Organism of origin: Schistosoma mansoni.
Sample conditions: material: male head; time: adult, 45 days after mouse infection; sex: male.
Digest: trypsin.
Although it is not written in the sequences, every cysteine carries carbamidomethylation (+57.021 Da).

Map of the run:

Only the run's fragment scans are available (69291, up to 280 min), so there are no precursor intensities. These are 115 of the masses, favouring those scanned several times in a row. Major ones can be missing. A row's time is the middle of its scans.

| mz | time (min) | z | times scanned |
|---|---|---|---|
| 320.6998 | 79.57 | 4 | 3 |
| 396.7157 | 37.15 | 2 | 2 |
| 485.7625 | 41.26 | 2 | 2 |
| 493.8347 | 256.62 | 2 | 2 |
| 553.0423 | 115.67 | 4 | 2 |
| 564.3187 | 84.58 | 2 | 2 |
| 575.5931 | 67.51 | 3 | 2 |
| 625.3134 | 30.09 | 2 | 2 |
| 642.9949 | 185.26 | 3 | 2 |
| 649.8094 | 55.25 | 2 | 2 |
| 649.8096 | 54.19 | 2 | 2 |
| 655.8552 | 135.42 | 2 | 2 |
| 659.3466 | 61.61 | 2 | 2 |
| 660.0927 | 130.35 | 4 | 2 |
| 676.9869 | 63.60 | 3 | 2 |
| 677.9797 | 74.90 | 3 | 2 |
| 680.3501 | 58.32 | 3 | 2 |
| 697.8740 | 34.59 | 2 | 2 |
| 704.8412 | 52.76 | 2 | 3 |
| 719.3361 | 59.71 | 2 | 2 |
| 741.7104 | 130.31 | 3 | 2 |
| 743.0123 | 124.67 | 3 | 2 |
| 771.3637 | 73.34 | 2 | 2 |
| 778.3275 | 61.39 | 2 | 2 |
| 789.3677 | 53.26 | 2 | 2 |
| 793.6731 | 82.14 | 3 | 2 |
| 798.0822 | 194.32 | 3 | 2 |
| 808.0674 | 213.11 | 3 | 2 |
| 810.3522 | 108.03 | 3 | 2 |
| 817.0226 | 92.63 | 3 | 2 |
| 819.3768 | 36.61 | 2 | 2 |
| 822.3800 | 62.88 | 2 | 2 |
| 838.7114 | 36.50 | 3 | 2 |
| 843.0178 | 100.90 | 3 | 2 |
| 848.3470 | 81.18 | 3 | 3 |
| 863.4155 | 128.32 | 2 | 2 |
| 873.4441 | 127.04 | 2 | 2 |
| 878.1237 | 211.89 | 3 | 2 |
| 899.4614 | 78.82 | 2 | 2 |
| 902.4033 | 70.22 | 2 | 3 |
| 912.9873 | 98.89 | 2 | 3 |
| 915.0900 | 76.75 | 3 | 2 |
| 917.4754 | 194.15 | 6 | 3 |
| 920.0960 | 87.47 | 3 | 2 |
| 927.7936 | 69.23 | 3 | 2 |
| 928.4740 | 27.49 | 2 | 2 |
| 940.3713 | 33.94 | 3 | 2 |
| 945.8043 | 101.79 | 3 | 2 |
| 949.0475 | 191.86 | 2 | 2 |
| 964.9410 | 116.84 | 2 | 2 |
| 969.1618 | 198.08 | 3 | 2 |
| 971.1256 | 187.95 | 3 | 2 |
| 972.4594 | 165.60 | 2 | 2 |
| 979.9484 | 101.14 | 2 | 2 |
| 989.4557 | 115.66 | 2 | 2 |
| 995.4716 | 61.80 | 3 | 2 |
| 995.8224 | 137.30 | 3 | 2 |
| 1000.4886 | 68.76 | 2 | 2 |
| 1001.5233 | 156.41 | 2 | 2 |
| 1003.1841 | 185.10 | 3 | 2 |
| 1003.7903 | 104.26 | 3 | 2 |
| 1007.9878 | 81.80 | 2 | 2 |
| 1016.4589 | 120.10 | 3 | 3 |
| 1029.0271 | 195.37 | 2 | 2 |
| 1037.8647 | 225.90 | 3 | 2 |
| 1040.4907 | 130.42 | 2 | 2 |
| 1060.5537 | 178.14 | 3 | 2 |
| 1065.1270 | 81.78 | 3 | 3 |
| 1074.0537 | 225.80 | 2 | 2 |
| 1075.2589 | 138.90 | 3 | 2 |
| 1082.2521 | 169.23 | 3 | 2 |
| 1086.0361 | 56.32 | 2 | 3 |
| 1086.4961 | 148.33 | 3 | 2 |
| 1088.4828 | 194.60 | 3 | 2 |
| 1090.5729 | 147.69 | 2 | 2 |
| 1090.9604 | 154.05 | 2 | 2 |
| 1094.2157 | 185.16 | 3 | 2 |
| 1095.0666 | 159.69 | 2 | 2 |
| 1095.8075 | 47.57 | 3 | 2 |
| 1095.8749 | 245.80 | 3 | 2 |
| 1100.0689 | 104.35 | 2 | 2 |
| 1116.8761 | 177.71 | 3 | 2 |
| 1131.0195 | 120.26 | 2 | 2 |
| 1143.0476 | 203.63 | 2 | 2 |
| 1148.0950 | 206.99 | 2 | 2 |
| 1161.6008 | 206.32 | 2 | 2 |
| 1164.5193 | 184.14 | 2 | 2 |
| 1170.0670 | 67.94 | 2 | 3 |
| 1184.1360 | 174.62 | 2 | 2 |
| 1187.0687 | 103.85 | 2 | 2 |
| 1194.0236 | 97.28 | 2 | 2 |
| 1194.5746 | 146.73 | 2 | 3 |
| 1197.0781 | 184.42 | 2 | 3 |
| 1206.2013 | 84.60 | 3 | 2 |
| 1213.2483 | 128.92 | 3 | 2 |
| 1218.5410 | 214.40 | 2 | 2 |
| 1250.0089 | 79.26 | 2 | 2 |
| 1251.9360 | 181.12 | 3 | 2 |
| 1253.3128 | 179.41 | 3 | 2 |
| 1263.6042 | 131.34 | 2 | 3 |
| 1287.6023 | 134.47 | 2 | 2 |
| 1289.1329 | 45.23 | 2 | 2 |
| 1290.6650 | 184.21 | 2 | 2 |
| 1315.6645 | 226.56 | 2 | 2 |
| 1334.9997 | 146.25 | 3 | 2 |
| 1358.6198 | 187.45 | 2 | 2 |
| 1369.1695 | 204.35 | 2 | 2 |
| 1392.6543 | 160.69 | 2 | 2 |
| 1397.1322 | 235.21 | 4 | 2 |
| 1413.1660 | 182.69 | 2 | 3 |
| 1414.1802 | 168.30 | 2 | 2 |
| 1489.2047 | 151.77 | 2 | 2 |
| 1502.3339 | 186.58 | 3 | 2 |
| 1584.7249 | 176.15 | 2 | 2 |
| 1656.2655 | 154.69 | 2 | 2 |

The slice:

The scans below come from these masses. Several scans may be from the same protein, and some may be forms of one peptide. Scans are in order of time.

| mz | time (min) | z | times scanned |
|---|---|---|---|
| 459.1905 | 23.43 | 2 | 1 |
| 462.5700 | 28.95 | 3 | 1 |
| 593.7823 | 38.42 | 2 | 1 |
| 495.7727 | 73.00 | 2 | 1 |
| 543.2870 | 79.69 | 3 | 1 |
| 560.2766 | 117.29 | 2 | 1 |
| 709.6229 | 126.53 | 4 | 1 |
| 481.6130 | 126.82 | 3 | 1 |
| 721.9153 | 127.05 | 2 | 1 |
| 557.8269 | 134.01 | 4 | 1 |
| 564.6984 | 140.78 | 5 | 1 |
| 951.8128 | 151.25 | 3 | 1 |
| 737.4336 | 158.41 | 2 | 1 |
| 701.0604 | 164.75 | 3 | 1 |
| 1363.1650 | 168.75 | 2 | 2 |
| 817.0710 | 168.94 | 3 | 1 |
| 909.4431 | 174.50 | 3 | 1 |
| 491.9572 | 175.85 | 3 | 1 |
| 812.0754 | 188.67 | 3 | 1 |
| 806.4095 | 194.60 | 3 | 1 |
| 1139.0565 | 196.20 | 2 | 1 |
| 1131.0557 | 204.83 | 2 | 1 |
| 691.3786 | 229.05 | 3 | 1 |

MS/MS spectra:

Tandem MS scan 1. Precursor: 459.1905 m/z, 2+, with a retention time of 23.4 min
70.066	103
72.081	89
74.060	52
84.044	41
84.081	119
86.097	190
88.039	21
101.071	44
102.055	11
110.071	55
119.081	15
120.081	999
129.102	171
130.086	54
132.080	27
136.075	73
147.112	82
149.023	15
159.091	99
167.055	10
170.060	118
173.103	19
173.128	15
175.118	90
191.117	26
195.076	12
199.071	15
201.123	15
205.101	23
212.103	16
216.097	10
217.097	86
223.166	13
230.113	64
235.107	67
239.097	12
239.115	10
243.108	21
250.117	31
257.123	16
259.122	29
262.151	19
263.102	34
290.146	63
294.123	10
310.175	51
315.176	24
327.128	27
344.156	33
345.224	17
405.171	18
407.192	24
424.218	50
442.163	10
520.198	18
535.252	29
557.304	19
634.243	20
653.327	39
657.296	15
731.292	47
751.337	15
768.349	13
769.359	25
Rank 1: WPNDDDR [0.90]
Protein: Alpha-1,4 glucan phosphorylase (A0A3Q0KNL7)
Peak assignments: 70.066 imm. P; 88.039 imm. D; 159.091 imm. W; 175.118 y(1); 290.146 y(2); 405.171 y(3); 520.198 y(4); 634.243 y(5); 731.292 y(6)

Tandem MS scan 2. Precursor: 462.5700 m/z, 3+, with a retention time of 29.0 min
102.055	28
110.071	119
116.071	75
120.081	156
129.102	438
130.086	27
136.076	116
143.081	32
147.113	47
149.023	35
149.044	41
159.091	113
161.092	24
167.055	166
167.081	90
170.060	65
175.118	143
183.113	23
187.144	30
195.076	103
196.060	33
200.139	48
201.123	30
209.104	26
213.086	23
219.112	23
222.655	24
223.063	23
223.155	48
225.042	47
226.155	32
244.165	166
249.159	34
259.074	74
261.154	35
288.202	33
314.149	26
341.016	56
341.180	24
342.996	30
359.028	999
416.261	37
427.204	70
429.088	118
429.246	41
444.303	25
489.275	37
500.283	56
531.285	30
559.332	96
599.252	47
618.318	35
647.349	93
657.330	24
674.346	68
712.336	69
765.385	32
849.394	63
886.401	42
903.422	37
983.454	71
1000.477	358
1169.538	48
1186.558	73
Rank 1: AKWPNDDDRIR [0.99]
Protein: Alpha-1,4 glucan phosphorylase (A0A3Q0KNL7)
Peak assignments: 159.091 imm. W; 175.118 y(1); 183.113 b(2)-NH3; 200.139 b(2); 222.655 y(3)^2; 288.202 y(2); 444.303 y(3); 559.332 y(4); 657.330 y(5)-NH3; 674.346 y(5); 712.336 b(6); 886.401 y(7)-NH3; 903.422 y(7); 983.454 y(8)-NH3; 1000.477 y(8); 1169.538 y(9)-NH3; 1186.558 y(9)

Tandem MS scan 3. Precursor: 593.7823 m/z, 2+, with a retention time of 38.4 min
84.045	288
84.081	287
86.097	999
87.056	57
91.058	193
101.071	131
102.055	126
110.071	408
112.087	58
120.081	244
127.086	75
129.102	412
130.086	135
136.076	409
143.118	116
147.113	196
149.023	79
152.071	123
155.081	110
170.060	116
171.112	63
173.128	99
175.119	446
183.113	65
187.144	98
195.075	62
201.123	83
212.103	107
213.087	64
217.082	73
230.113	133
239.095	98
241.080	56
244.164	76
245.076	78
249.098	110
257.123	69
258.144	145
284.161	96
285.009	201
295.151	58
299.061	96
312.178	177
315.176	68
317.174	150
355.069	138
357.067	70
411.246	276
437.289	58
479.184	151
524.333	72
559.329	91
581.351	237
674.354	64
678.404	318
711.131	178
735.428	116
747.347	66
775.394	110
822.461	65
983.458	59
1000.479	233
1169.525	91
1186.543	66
Against scan 2, this peptide measures about 199.14 Da lighter. Recurring here: scan 2's y(1), y(4), y(5) and y(8).
Rank 1: WPNDDDRIR [0.98]
Protein: Alpha-1,4 glucan phosphorylase (A0A3Q0KNL7)
Peak assignments: 86.097 imm. L/I; 87.056 imm. N; 112.087 imm. R-NH3; 175.119 y(1); 559.329 y(4); 674.354 y(5); 983.458 y(8)-NH3; 1000.479 y(8)

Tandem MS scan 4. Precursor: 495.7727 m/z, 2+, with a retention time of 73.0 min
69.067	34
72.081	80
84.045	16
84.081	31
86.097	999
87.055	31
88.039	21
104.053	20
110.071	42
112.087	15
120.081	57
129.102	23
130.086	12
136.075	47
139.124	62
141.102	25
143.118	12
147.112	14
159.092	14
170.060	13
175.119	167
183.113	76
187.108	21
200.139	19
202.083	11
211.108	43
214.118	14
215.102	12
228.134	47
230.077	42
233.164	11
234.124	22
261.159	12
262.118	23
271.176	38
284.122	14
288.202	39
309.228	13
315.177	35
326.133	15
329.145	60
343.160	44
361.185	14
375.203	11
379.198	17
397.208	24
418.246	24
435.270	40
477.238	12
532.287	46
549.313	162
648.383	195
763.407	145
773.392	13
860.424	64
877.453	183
Rank 1: INDVNFLR [0.99]
Protein: Alpha-1,4 glucan phosphorylase (A0A3Q0KNL7)
Peak assignments: 72.081 imm. V; 86.097 imm. L/I; 87.055 imm. N; 88.039 imm. D; 112.087 imm. R-NH3; 120.081 imm. F; 175.119 y(1); 187.108 int. DV-CO; 200.139 a(2); 202.083 int. ND-CO; 211.108 b(2)-NH3; 214.118 int. VN; 215.102 int. DV; 228.134 b(2); 230.077 int. ND; 233.164 int. FL-CO; 234.124 int. NF-CO; 261.159 int. FL; 262.118 int. NF; 271.176 y(2)-NH3; 288.202 y(2); 326.133 b(3)-NH3; 329.145 int. NDV; 343.160 b(3); 361.185 int. VNF; 375.203 int. NFL; 418.246 y(3)-NH3; 435.270 y(3); 532.287 y(4)-NH3; 549.313 y(4); 648.383 y(5); 763.407 y(6); 860.424 y(7)-NH3; 877.453 y(7)

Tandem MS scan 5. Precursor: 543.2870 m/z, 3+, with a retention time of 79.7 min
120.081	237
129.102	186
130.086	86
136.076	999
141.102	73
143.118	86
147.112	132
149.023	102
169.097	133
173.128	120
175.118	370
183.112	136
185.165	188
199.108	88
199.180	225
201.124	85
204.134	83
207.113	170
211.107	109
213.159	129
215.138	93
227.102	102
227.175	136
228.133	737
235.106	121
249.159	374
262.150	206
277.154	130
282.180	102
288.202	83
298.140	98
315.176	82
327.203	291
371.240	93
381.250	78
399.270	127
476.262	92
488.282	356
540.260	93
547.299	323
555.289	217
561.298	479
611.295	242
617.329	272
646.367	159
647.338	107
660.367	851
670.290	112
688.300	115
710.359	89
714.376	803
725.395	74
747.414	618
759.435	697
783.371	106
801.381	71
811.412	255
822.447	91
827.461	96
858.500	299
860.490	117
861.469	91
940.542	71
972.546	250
Rank 1: AYTNHTILPEALER [0.99]
Protein: Alpha-1,4 glucan phosphorylase (A0A3Q0KNL7)
Peak assignments: 136.076 imm. Y; 175.118 y(1); 207.113 a(2); 235.106 b(2); 298.140 int. PEA; 488.282 y(4); 617.329 y(5); 670.290 b(6)-H2O; 688.300 b(6); 714.376 y(6); 783.371 b(7)-H2O; 801.381 b(7); 827.461 y(7); 940.542 y(8)

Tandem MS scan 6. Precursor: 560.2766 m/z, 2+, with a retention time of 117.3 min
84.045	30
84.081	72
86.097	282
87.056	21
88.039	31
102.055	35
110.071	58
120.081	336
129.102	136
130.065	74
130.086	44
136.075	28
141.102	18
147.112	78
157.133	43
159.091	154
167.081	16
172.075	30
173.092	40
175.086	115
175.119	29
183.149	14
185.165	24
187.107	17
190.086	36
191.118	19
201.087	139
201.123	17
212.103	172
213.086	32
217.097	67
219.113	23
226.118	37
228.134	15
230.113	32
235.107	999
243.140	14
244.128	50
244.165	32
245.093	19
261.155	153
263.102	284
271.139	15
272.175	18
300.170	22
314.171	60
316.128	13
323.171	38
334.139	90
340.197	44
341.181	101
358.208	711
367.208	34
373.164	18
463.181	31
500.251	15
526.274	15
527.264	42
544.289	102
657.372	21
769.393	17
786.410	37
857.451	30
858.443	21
Rank 1: DFAELWPNK [0.99]
Protein: Alpha-1,4 glucan phosphorylase (A0A3Q0KNL7)
Peak assignments: 84.045 imm. E-H2O; 84.081 imm. K-NH3; 86.097 imm. L/I; 87.056 imm. N; 88.039 a(1); 102.055 imm. E; 120.081 imm. F; 129.102 y(1)-H2O; 130.086 y(1)-NH3; 147.112 y(1); 159.091 imm. W; 173.092 int. AE-CO; 191.118 int. FA-CO; 201.087 int. AE; 212.103 int. PN; 219.113 int. FA; 235.107 a(2); 244.128 y(2)-NH3; 245.093 b(2)-H2O; 261.155 y(2); 263.102 b(2); 272.175 int. LW-CO; 300.170 int. LW; 314.171 int. AEL; 316.128 b(3)-H2O; 334.139 b(3); 340.197 y(3)-H2O; 341.181 y(3)-NH3; 358.208 y(3); 463.181 b(4); 500.251 int. AELW; 526.274 y(4)-H2O; 527.264 y(4)-NH3; 544.289 y(4); 657.372 y(5); 769.393 y(6)-NH3; 786.410 y(6); 857.451 y(7)

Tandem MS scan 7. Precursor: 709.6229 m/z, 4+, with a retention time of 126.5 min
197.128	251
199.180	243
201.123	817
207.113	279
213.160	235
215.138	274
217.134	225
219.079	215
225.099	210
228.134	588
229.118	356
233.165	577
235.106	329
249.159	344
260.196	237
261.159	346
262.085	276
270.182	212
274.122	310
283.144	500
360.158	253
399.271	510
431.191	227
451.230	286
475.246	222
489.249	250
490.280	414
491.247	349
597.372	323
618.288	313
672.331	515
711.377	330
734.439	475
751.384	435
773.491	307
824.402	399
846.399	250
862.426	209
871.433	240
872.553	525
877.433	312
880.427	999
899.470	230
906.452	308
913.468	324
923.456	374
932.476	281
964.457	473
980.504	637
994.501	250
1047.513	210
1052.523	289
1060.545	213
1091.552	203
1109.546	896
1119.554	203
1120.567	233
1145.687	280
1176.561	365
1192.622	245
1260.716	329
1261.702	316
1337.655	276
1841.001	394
Rank 1: INM(ox)AYLCIVGSHTVN(deam)GVAAIHSHLLK [0.65] or INM(ox)AYLCIVGSHTVNGVAAIHSHLLK isolated at M+1 [0.05]
Protein: Alpha-1,4 glucan phosphorylase (A0A3Q0KNL7), if the peptide is right
Peak assignments (first sequence): 228.134 b(2); 260.196 y(2); 597.372 y(5); 734.439 y(6); 1145.687 y(11); 1260.716 y(12); 1841.001 y(18)

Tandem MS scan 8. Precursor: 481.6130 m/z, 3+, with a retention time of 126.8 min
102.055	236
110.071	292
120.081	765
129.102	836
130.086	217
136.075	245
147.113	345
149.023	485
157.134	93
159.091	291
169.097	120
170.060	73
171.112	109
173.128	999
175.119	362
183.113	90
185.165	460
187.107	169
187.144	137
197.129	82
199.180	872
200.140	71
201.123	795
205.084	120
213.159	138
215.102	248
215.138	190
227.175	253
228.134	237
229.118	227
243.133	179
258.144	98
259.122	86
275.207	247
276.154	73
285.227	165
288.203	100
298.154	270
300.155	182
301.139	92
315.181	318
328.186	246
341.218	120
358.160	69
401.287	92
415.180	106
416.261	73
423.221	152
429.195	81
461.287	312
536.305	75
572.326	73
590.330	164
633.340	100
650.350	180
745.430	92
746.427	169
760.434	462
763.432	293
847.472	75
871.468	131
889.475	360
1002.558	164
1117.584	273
Rank 1: ILVDLEGLEWKK [0.99]
Protein: Alpha-1,4 glucan phosphorylase (A0A3Q0KNL7)
Peak assignments: 102.055 imm. E; 129.102 y(1)-H2O; 130.086 y(1)-NH3; 147.113 y(1); 159.091 imm. W; 199.180 a(2); 227.175 b(2); 275.207 y(2); 300.155 int. LEG; 328.186 int. LVD; 358.160 int. DLE; 415.180 int. DLEG; 429.195 int. EGLE; 461.287 y(3); 590.330 y(4); 760.434 y(6); 871.468 y(7)-H2O; 889.475 y(7); 1002.558 y(8); 1117.584 y(9)

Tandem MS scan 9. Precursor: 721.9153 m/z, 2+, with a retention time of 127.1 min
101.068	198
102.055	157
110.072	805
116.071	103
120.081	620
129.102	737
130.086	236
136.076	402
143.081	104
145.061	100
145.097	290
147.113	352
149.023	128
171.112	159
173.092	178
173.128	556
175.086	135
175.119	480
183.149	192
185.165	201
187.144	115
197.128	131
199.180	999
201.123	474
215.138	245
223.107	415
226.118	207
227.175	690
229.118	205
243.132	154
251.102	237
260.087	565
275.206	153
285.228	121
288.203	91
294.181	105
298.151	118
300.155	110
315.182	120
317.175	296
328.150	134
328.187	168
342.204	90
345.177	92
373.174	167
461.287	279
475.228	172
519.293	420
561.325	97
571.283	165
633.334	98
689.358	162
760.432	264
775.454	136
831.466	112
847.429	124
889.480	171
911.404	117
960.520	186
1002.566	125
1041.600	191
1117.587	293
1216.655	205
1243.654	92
The same neutral mass as scan 8, at another charge and at about the same time. Shared peaks include scan 8's b(2), y(1), y(2), y(3), y(6), y(7), y(8) and y(9).
Rank 1: ILVDLEGLEWKK [0.99]
Protein: Alpha-1,4 glucan phosphorylase (A0A3Q0KNL7)
Peak assignments: 102.055 imm. E; 129.102 y(1)-H2O; 130.086 y(1)-NH3; 147.113 y(1); 199.180 a(2); 227.175 b(2); 275.206 y(2); 300.155 int. LEG; 328.187 int. LVD; 461.287 y(3); 760.432 y(6); 889.480 y(7); 1002.566 y(8); 1117.587 y(9); 1216.655 y(10)

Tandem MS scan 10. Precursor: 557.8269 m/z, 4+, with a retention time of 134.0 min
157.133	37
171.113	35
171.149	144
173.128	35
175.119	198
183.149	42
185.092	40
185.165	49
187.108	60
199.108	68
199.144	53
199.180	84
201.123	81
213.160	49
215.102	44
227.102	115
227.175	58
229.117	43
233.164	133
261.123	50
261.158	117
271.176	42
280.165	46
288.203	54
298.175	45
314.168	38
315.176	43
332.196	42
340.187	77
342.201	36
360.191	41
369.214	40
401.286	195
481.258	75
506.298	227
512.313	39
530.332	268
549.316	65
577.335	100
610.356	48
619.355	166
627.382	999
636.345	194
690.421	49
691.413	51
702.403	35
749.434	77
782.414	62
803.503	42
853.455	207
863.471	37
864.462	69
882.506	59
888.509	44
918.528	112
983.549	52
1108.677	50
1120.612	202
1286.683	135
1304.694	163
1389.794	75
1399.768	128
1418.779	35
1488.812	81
Rank 1: KVAIQLNDTHPSLAIPELLR [0.99]
Protein: Alpha-1,4 glucan phosphorylase (A0A3Q0KNL7)
Peak assignments: 171.113 int. VA; 173.128 int. SL-CO; 175.119 y(1); 185.092 int. PS; 199.108 int. PE-CO; 199.180 int. LL-CO; 201.123 int. SL; 227.102 int. PE; 227.175 int. LL; 271.176 y(2)-NH3; 280.165 int. PSL-H2O; 288.203 y(2); 298.175 int. PSL; 340.187 int. IPE; 369.214 int. PSLA; 401.286 y(3); 512.313 y(4)-H2O; 530.332 y(4); 610.356 y(5)-NH3; 627.382 y(5); 882.506 b(8); 983.549 b(9); 1108.677 y(10); 1120.612 b(10); 1286.683 b(12)-H2O; 1304.694 b(12); 1399.768 b(13)-H2O; 1488.812 b(14)

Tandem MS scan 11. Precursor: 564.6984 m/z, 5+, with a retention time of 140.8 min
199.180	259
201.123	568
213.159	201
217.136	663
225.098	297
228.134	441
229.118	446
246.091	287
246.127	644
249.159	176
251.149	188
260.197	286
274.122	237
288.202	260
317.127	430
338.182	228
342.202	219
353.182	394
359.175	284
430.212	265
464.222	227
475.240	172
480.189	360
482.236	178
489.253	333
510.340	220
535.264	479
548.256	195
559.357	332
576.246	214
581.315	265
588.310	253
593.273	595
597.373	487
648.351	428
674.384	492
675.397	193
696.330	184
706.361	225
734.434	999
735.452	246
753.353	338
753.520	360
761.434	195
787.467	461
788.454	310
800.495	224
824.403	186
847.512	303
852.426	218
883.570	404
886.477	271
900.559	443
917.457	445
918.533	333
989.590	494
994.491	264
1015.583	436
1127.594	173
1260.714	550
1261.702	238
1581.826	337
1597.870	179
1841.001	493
Rank 1: INMAYLCIVGSHTVN(deam)GVAAIHSHLLK [0.90]
Protein: Alpha-1,4 glucan phosphorylase (A0A3Q0KNL7)
Peak assignments: 228.134 b(2); 260.197 y(2); 317.127 int. NMA; 338.182 int. HTV; 359.175 b(3); 430.212 b(4); 475.240 int. IHSH; 480.189 int. NMAY; 510.340 y(4); 576.246 b(5)-NH3; 581.315 y(17)^3; 593.273 b(5); 597.373 y(5); 706.361 b(6); 734.434 y(6); 847.512 y(7); 989.590 y(9); 1260.714 y(12); 1597.870 y(15); 1841.001 y(18)

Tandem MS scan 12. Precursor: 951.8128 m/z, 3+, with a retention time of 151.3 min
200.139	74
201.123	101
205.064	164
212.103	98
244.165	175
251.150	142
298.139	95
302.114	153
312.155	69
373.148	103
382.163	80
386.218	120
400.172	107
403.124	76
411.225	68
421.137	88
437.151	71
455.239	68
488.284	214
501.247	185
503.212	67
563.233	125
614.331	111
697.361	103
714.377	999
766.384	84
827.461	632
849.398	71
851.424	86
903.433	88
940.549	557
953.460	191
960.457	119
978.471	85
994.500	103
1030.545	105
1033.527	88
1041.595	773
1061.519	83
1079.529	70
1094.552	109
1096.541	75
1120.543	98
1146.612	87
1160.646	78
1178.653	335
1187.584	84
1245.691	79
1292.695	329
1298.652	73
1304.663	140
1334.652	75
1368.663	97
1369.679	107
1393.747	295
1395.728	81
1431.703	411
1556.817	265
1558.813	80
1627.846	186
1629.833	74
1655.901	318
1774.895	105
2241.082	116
Compared with scan 5, the neutral mass is about 1225.58 Da heavier. The peaks in common include scan 5's y(4), y(6), y(7) and y(8).
Rank 1: KAWDISYNTFAYTNHTILPEALER [0.99]
Protein: Alpha-1,4 glucan phosphorylase (A0A3Q0KNL7)
Peak assignments: 200.139 b(2); 201.123 int. IS; 298.139 int. PEA; 302.114 int. WD; 373.148 int. AWD; 386.218 b(3); 411.225 int. LPEA; 488.284 y(4); 501.247 b(4); 614.331 b(5); 697.361 y(6)-NH3; 714.377 y(6); 827.461 y(7); 940.549 y(8); 960.457 b(8)-H2O; 978.471 b(8); 1041.595 y(9); 1061.519 b(9)-H2O; 1079.529 b(9); 1120.543 y(19)^2; 1160.646 y(10)-H2O; 1178.653 y(10); 1292.695 y(11); 1393.747 y(12); 1556.817 y(13); 1627.846 y(14); 1774.895 y(15)

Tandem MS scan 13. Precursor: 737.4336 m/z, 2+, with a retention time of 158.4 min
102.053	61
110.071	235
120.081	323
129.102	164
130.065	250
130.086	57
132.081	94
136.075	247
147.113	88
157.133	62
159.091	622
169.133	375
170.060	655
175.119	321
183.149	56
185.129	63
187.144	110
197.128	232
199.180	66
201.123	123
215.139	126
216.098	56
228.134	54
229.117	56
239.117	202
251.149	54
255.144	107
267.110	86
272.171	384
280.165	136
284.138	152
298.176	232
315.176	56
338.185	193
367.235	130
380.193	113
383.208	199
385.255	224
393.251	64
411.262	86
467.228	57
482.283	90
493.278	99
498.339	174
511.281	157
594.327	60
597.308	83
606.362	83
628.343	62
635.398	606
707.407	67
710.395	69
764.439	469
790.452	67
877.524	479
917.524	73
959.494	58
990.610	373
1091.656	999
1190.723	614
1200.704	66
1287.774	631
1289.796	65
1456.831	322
Rank 1: WPVTLLEHILPR [0.99]
Protein: Alpha-1,4 glucan phosphorylase (A0A3Q0KNL7)
Peak assignments: 102.053 imm. E; 110.071 imm. H; 159.091 imm. W; 169.133 int. PV-CO; 175.119 y(1); 187.144 int. TL-CO; 197.128 int. PV; 201.123 int. VT; 215.139 int. TL; 251.149 int. HI; 255.144 y(2)-NH3; 267.110 int. EH; 272.171 y(2); 280.165 int. PVT-H2O; 284.138 b(2); 298.176 int. PVT; 380.193 int. LEH; 383.208 b(3); 385.255 y(3); 411.262 int. PVTL; 493.278 int. LLEH; 498.339 y(4); 635.398 y(5); 764.439 y(6); 877.524 y(7); 990.610 y(8); 1091.656 y(9); 1190.723 y(10); 1287.774 y(11)

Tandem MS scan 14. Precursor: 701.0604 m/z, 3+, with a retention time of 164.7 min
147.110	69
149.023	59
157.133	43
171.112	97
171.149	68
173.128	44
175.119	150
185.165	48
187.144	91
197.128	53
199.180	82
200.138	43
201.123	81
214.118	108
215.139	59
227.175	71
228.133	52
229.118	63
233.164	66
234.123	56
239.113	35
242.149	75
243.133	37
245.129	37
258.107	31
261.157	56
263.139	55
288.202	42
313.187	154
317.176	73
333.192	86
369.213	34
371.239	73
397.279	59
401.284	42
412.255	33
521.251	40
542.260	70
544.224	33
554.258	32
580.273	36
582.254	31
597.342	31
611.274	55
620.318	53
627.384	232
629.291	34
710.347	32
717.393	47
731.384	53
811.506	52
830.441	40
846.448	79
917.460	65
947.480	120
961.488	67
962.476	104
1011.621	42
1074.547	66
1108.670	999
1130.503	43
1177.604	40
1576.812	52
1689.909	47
Against scan 10, this peptide measures about 127.12 Da lighter. Shared peaks include that scan's y(1), y(2), y(3), y(5) and y(10).
Rank 1: VAIQLN(deam)DTHPSLAIPELLR [0.90]
Protein: Alpha-1,4 glucan phosphorylase (A0A3Q0KNL7)
Peak assignments: 171.112 b(2); 175.119 y(1); 288.202 y(2); 313.187 int. AIQ; 369.213 int. PSLA; 401.284 y(3); 412.255 b(4); 627.384 y(5); 811.506 y(7); 1011.621 y(9); 1108.670 y(10); 1177.604 b(11); 1576.812 y(14); 1689.909 y(15)

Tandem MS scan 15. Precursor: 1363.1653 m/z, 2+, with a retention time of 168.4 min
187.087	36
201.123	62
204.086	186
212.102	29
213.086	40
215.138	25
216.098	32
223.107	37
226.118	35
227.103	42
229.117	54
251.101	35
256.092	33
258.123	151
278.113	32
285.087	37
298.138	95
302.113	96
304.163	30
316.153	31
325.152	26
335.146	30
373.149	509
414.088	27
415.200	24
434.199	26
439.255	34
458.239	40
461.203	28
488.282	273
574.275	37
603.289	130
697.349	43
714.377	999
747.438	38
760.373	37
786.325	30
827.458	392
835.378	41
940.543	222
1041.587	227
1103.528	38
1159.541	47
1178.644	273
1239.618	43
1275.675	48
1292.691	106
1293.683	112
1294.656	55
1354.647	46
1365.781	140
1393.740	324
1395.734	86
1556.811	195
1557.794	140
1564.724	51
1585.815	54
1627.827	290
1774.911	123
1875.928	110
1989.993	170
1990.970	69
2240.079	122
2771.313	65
Compared with scan 12, this peptide measures about 128.10 Da lighter. The peaks in common include scan 12's y(8), y(9), y(10), y(11), y(12), y(13), y(14) and y(15). Moved by the same mass: that scan's b(3) to 258.123 (b(2) here), b(4) to 373.149 (b(3) here).
Rank 1: AWDISYNTFAYTNHTILPEALER [0.99]
Protein: Alpha-1,4 glucan phosphorylase (A0A3Q0KNL7)
Peak assignments: 201.123 int. IS; 215.138 int. TI; 216.098 int. NT; 223.107 int. SY-CO; 227.103 int. PE; 229.117 int. DI; 251.101 int. SY; 258.123 b(2); 278.113 int. YN; 298.138 int. PEA; 302.113 int. WD; 304.163 y(2); 373.149 b(3); 434.199 int. NTFA; 488.282 y(4); 697.349 y(6)-NH3; 714.377 y(6); 827.458 y(7); 940.543 y(8); 1041.587 y(9); 1178.644 y(10); 1275.675 y(11)-NH3; 1292.691 y(11); 1293.683 y(11) M+1; 1354.647 parent-NH3^2; 1393.740 y(12); 1556.811 y(13); 1627.827 y(14); 1774.911 y(15); 1875.928 y(16); 1989.993 y(17); 2240.079 y(19)

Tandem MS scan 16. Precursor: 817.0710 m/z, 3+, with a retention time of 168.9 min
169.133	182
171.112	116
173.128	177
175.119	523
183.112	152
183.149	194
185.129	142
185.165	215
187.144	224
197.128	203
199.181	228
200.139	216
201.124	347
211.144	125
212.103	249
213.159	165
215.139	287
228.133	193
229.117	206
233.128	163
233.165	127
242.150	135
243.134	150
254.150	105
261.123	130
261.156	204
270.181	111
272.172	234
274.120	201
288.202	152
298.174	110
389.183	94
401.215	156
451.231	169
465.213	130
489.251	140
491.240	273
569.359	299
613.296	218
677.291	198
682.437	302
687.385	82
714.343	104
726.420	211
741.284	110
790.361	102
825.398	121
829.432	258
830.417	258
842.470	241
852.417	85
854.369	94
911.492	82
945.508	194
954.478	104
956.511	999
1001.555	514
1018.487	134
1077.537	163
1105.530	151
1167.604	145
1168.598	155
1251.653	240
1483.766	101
Rank 1: RWLLLCNPNLSDLIM(ox)EGM(ox)GGK [0.90]
Protein: Alpha-1,4 glucan phosphorylase (A0A3Q0KNL7)
Peak assignments: 261.156 y(3); 401.215 y(5)-CH4SO; 465.213 y(5); 569.359 b(4); 677.291 y(7)-CH4SO; 682.437 b(5); 741.284 y(7); 842.470 b(6); 854.369 y(8); 956.511 b(7); 1018.487 y(10)-CH4SO; 1167.604 b(9); 1168.598 b(9) M+1

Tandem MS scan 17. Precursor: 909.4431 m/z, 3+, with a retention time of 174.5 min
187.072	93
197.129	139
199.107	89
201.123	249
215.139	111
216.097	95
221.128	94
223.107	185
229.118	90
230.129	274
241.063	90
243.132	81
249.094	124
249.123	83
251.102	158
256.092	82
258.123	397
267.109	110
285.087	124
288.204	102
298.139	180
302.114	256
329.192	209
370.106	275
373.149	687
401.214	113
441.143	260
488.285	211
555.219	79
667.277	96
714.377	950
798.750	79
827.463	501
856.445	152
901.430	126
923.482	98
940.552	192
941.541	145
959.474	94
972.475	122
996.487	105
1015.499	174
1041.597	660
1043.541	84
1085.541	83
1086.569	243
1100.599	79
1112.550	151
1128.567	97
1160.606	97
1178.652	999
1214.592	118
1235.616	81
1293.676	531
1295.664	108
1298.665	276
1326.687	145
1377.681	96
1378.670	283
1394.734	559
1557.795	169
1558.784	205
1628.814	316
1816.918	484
Relative to scan 15, the neutral mass is about 0.99 Da heavier. The peaks in common include that scan's b(2), b(3), y(4), y(6), y(7), y(8), y(9) and y(10). Moved by the same mass: that scan's y(11) to 1293.676, y(12) to 1394.734, y(13) to 1557.795, y(14) to 1628.814.
Rank 1: AWDISYNTFAYTN(deam)HTILPEALER [0.98]
Protein: Alpha-1,4 glucan phosphorylase (A0A3Q0KNL7)
Peak assignments: 197.129 int. TI-H2O; 201.123 int. IS; 215.139 int. TI; 216.097 int. NT; 221.128 int. TF-CO; 223.107 int. SY-CO; 229.118 int. DI; 230.129 a(2); 243.132 int. LE; 249.123 int. TF; 251.102 int. SY; 258.123 b(2); 298.139 int. PEA; 302.114 int. WD; 373.149 b(3); 488.285 y(4); 714.377 y(6); 827.463 y(7); 940.552 y(8); 1041.597 y(9); 1112.550 y(19)-NH3^2; 1178.652 y(10); 1293.676 y(11); 1377.681 y(12)-NH3; 1394.734 y(12); 1557.795 y(13); 1628.814 y(14)

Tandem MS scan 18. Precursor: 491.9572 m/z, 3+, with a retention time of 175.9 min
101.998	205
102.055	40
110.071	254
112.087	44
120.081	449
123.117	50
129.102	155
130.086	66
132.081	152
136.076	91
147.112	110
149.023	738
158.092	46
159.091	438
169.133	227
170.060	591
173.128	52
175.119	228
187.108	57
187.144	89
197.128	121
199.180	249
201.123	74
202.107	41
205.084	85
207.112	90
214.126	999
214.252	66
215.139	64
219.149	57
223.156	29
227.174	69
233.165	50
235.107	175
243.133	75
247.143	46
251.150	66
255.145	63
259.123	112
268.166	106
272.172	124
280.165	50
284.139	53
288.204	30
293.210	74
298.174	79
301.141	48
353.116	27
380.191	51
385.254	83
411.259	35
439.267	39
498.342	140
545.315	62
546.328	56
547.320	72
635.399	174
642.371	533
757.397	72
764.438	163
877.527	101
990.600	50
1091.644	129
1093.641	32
The same neutral mass as scan 13, at another charge, but 17 min later. The peaks in common include that scan's y(2), y(3), y(4), y(5), y(6), y(7), y(8) and y(9).
Rank 1: WPVTLLEHILPR [0.99]
Protein: Alpha-1,4 glucan phosphorylase (A0A3Q0KNL7)
Peak assignments: 102.055 imm. E; 110.071 imm. H; 112.087 imm. R-NH3; 158.092 y(1)-NH3; 159.091 imm. W; 175.119 y(1); 255.145 y(2)-NH3; 272.172 y(2); 280.165 int. PVT-H2O; 284.139 b(2); 298.174 int. PVT; 380.191 int. LEH; 385.254 y(3); 411.259 int. PVTL; 439.267 y(7)^2; 498.342 y(4); 545.315 b(9)^2; 546.328 y(9)^2; 635.399 y(5); 764.438 y(6); 877.527 y(7); 990.600 y(8); 1091.644 y(9)

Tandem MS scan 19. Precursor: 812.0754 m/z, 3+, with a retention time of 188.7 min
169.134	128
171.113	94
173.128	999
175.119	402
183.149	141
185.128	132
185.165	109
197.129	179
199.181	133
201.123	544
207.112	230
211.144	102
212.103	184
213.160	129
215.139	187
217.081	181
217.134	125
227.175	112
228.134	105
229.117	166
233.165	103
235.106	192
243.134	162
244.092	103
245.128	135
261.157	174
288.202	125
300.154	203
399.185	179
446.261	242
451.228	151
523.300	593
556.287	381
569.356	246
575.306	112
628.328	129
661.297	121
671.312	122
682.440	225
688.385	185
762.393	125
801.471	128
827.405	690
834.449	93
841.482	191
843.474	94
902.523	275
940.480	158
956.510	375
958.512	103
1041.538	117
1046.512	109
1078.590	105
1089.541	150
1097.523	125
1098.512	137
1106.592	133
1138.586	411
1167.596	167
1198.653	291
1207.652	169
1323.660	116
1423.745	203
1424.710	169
Rank 1: RWLLLCNPNLSDLIM(ox)EGMGGK isolated at M+1 [0.35] or RWLLLCNPNLSDLIMEGM(ox)GGK isolated at M+1 [0.10]
Protein: Alpha-1,4 glucan phosphorylase (A0A3Q0KNL7), if the peptide is right
Peak assignments (first sequence): 261.157 y(3); 569.356 b(4); 575.306 b(9)-H2O^2; 661.297 y(7)-CH4SO; 682.440 b(5); 956.510 b(7); 1167.596 b(9)

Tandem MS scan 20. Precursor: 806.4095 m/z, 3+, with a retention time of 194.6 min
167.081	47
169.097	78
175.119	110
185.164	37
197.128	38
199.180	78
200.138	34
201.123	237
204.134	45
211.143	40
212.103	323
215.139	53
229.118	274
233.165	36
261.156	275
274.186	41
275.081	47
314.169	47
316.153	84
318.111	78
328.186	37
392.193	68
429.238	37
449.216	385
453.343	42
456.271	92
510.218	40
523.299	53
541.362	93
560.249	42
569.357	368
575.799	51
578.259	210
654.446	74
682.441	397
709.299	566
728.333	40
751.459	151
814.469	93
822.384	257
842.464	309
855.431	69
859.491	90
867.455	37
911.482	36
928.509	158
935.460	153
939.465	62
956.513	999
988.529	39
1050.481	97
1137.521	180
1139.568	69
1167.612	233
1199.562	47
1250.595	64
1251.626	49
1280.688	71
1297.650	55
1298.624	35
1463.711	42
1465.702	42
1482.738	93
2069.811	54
Relative to scan 16, this peptide measures about 31.98 Da lighter. Recurring here: that scan's b(4), b(5), b(6), b(7), b(9) and y(3). Shifted by that mass: that scan's y(7) to 709.299, y(8) to 822.384.
Rank 1: RWLLLCNPNLSDLIMEGMGGK [0.99]
Protein: Alpha-1,4 glucan phosphorylase (A0A3Q0KNL7)
Peak assignments: 201.123 int. LS; 204.134 y(2); 212.103 int. NP; 229.118 int. DL; 261.156 y(3); 275.081 int. CN; 318.111 int. MEG; 392.193 y(4); 449.216 y(5); 456.271 b(3); 541.362 a(4); 560.249 y(6)-H2O; 569.357 b(4); 575.799 b(9)-NH3^2; 578.259 y(6); 654.446 a(5); 682.441 b(5); 709.299 y(7); 814.469 a(6); 822.384 y(8); 842.464 b(6); 911.482 b(15)-H2O^2; 935.460 y(9); 956.513 b(7); 1050.481 y(10); 1137.521 y(11); 1167.612 b(9); 1250.595 y(12); 1280.688 b(10); 1465.702 b(12)-NH3; 1482.738 b(12)

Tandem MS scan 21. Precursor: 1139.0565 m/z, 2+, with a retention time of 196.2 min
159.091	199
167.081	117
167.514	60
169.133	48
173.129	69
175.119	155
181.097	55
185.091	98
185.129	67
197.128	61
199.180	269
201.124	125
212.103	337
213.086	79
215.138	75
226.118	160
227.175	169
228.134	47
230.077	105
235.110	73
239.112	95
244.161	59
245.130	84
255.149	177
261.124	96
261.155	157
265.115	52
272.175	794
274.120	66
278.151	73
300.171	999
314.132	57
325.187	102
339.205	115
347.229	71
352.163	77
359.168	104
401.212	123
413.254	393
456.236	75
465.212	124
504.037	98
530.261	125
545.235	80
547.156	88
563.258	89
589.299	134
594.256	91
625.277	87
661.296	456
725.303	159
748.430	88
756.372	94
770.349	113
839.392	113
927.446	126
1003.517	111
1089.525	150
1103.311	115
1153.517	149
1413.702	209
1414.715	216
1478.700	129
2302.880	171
Rank 1: WLLLCNPNLSDLIMEGM(ox)GGK [0.90]
Protein: Alpha-1,4 glucan phosphorylase (A0A3Q0KNL7)
Peak assignments: 159.091 imm. W; 261.155 y(3); 272.175 a(2); 300.171 b(2); 325.187 int. PNL; 401.212 y(5)-CH4SO; 413.254 b(3); 465.212 y(5); 594.256 y(6); 661.296 y(7)-CH4SO; 725.303 y(7); 1089.525 y(11)-CH4SO; 1153.517 y(11); 1413.702 y(14)-CH4SO; 1414.715 y(14)-CH4SO M+1

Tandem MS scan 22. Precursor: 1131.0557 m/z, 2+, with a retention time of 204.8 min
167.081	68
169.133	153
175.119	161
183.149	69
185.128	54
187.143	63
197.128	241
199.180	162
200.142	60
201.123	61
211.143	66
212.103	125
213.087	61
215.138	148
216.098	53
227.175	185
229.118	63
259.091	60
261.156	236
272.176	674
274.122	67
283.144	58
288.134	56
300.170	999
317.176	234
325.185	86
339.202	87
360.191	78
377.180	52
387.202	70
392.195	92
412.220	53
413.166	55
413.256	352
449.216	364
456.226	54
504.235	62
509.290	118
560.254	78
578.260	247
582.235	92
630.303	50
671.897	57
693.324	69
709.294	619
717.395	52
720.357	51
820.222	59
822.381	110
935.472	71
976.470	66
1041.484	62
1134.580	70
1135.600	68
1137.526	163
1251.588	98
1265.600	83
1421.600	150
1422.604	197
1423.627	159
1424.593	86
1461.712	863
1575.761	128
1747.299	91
Against scan 21, this peptide measures about 16.00 Da lighter. Shared peaks include scan 21's b(2), b(3) and y(3). Shifted by that mass: scan 21's y(5) to 449.216, y(6) to 578.260, y(7) to 709.294, y(11) to 1137.526.
Rank 1: WLLLCNPNLSDLIMEGMGGK [0.99]
Protein: Alpha-1,4 glucan phosphorylase (A0A3Q0KNL7)
Peak assignments: 199.180 int. LL-CO; 201.123 int. LS; 212.103 int. NP; 227.175 int. LL; 229.118 int. DL; 261.156 y(3); 272.176 a(2); 274.122 int. LC; 300.170 b(2); 325.185 int. PNL; 387.202 int. LLC; 392.195 y(4); 412.220 int. PNLS; 413.256 b(3); 449.216 y(5); 560.254 y(6)-H2O; 578.260 y(6); 709.294 y(7); 822.381 y(8); 935.472 y(9); 1137.526 y(11); 1461.712 y(14); 1575.761 y(15)

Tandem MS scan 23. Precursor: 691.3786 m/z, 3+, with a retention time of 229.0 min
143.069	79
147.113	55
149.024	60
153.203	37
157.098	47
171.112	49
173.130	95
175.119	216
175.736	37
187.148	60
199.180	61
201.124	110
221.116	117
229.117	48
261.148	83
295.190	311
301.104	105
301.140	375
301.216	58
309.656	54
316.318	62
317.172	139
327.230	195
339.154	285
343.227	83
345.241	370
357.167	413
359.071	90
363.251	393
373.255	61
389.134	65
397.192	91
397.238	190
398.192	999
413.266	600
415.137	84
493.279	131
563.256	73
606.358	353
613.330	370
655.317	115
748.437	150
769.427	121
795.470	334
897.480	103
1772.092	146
Rank 1: HLEIIYQINAEFLDVVR [0.90]
Protein: Alpha-1,4 glucan phosphorylase (A0A3Q0KNL7)
Peak assignments: 175.119 y(1); 373.255 y(3); 493.279 b(4); 606.358 b(5); 748.437 y(6); 769.427 b(6); 897.480 b(7)

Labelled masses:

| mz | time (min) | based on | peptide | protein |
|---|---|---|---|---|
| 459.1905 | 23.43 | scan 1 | WPNDDDR | Alpha-1,4 glucan phosphorylase (A0A3Q0KNL7) |
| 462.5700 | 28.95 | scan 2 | AKWPNDDDRIR | Alpha-1,4 glucan phosphorylase (A0A3Q0KNL7) |
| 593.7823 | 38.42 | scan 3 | WPNDDDRIR | Alpha-1,4 glucan phosphorylase (A0A3Q0KNL7) |
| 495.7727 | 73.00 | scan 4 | INDVNFLR | Alpha-1,4 glucan phosphorylase (A0A3Q0KNL7) |
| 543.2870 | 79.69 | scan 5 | AYTNHTILPEALER | Alpha-1,4 glucan phosphorylase (A0A3Q0KNL7) |
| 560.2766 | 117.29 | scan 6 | DFAELWPNK | Alpha-1,4 glucan phosphorylase (A0A3Q0KNL7) |
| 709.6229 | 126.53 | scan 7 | INM(ox)AYLCIVGSHTVN(deam)GVAAIHSHLLK (uncertain) | Alpha-1,4 glucan phosphorylase (A0A3Q0KNL7), if the peptide is right |
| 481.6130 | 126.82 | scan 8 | ILVDLEGLEWKK | Alpha-1,4 glucan phosphorylase (A0A3Q0KNL7) |
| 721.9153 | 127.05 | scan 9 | ILVDLEGLEWKK | Alpha-1,4 glucan phosphorylase (A0A3Q0KNL7) |
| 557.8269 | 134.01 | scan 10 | KVAIQLNDTHPSLAIPELLR | Alpha-1,4 glucan phosphorylase (A0A3Q0KNL7) |
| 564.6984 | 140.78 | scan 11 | INMAYLCIVGSHTVN(deam)GVAAIHSHLLK | Alpha-1,4 glucan phosphorylase (A0A3Q0KNL7) |
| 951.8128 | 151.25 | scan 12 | KAWDISYNTFAYTNHTILPEALER | Alpha-1,4 glucan phosphorylase (A0A3Q0KNL7) |
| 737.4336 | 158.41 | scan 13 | WPVTLLEHILPR | Alpha-1,4 glucan phosphorylase (A0A3Q0KNL7) |
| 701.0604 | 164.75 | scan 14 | VAIQLN(deam)DTHPSLAIPELLR | Alpha-1,4 glucan phosphorylase (A0A3Q0KNL7) |
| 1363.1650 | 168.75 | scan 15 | AWDISYNTFAYTNHTILPEALER | Alpha-1,4 glucan phosphorylase (A0A3Q0KNL7) |
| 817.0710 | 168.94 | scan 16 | RWLLLCNPNLSDLIM(ox)EGM(ox)GGK | Alpha-1,4 glucan phosphorylase (A0A3Q0KNL7) |
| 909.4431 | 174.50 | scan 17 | AWDISYNTFAYTN(deam)HTILPEALER | Alpha-1,4 glucan phosphorylase (A0A3Q0KNL7) |
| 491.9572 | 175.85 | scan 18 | WPVTLLEHILPR | Alpha-1,4 glucan phosphorylase (A0A3Q0KNL7) |
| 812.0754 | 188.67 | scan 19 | RWLLLCNPNLSDLIM(ox)EGMGGK isolated at M+1 (only a guess) | Alpha-1,4 glucan phosphorylase (A0A3Q0KNL7), if the peptide is right |
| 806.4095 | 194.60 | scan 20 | RWLLLCNPNLSDLIMEGMGGK | Alpha-1,4 glucan phosphorylase (A0A3Q0KNL7) |
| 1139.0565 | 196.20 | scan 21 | WLLLCNPNLSDLIMEGM(ox)GGK | Alpha-1,4 glucan phosphorylase (A0A3Q0KNL7) |
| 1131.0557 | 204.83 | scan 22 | WLLLCNPNLSDLIMEGMGGK | Alpha-1,4 glucan phosphorylase (A0A3Q0KNL7) |
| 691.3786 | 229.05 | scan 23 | HLEIIYQINAEFLDVVR | Alpha-1,4 glucan phosphorylase (A0A3Q0KNL7) |

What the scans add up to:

- Scans 1, 2, 3, 4, 5, 6, 8, 9, 10, 11, 12, 13, 14, 15, 16, 17, 18, 20, 21, 22 and 23: 16 peptides of Alpha-1,4 glucan phosphorylase (A0A3Q0KNL7). These scans cover residues 326-420, 433-458, 464-472, 484-504 and 521-528 of its 841 residues. Scans 7 and 19 may belong here too.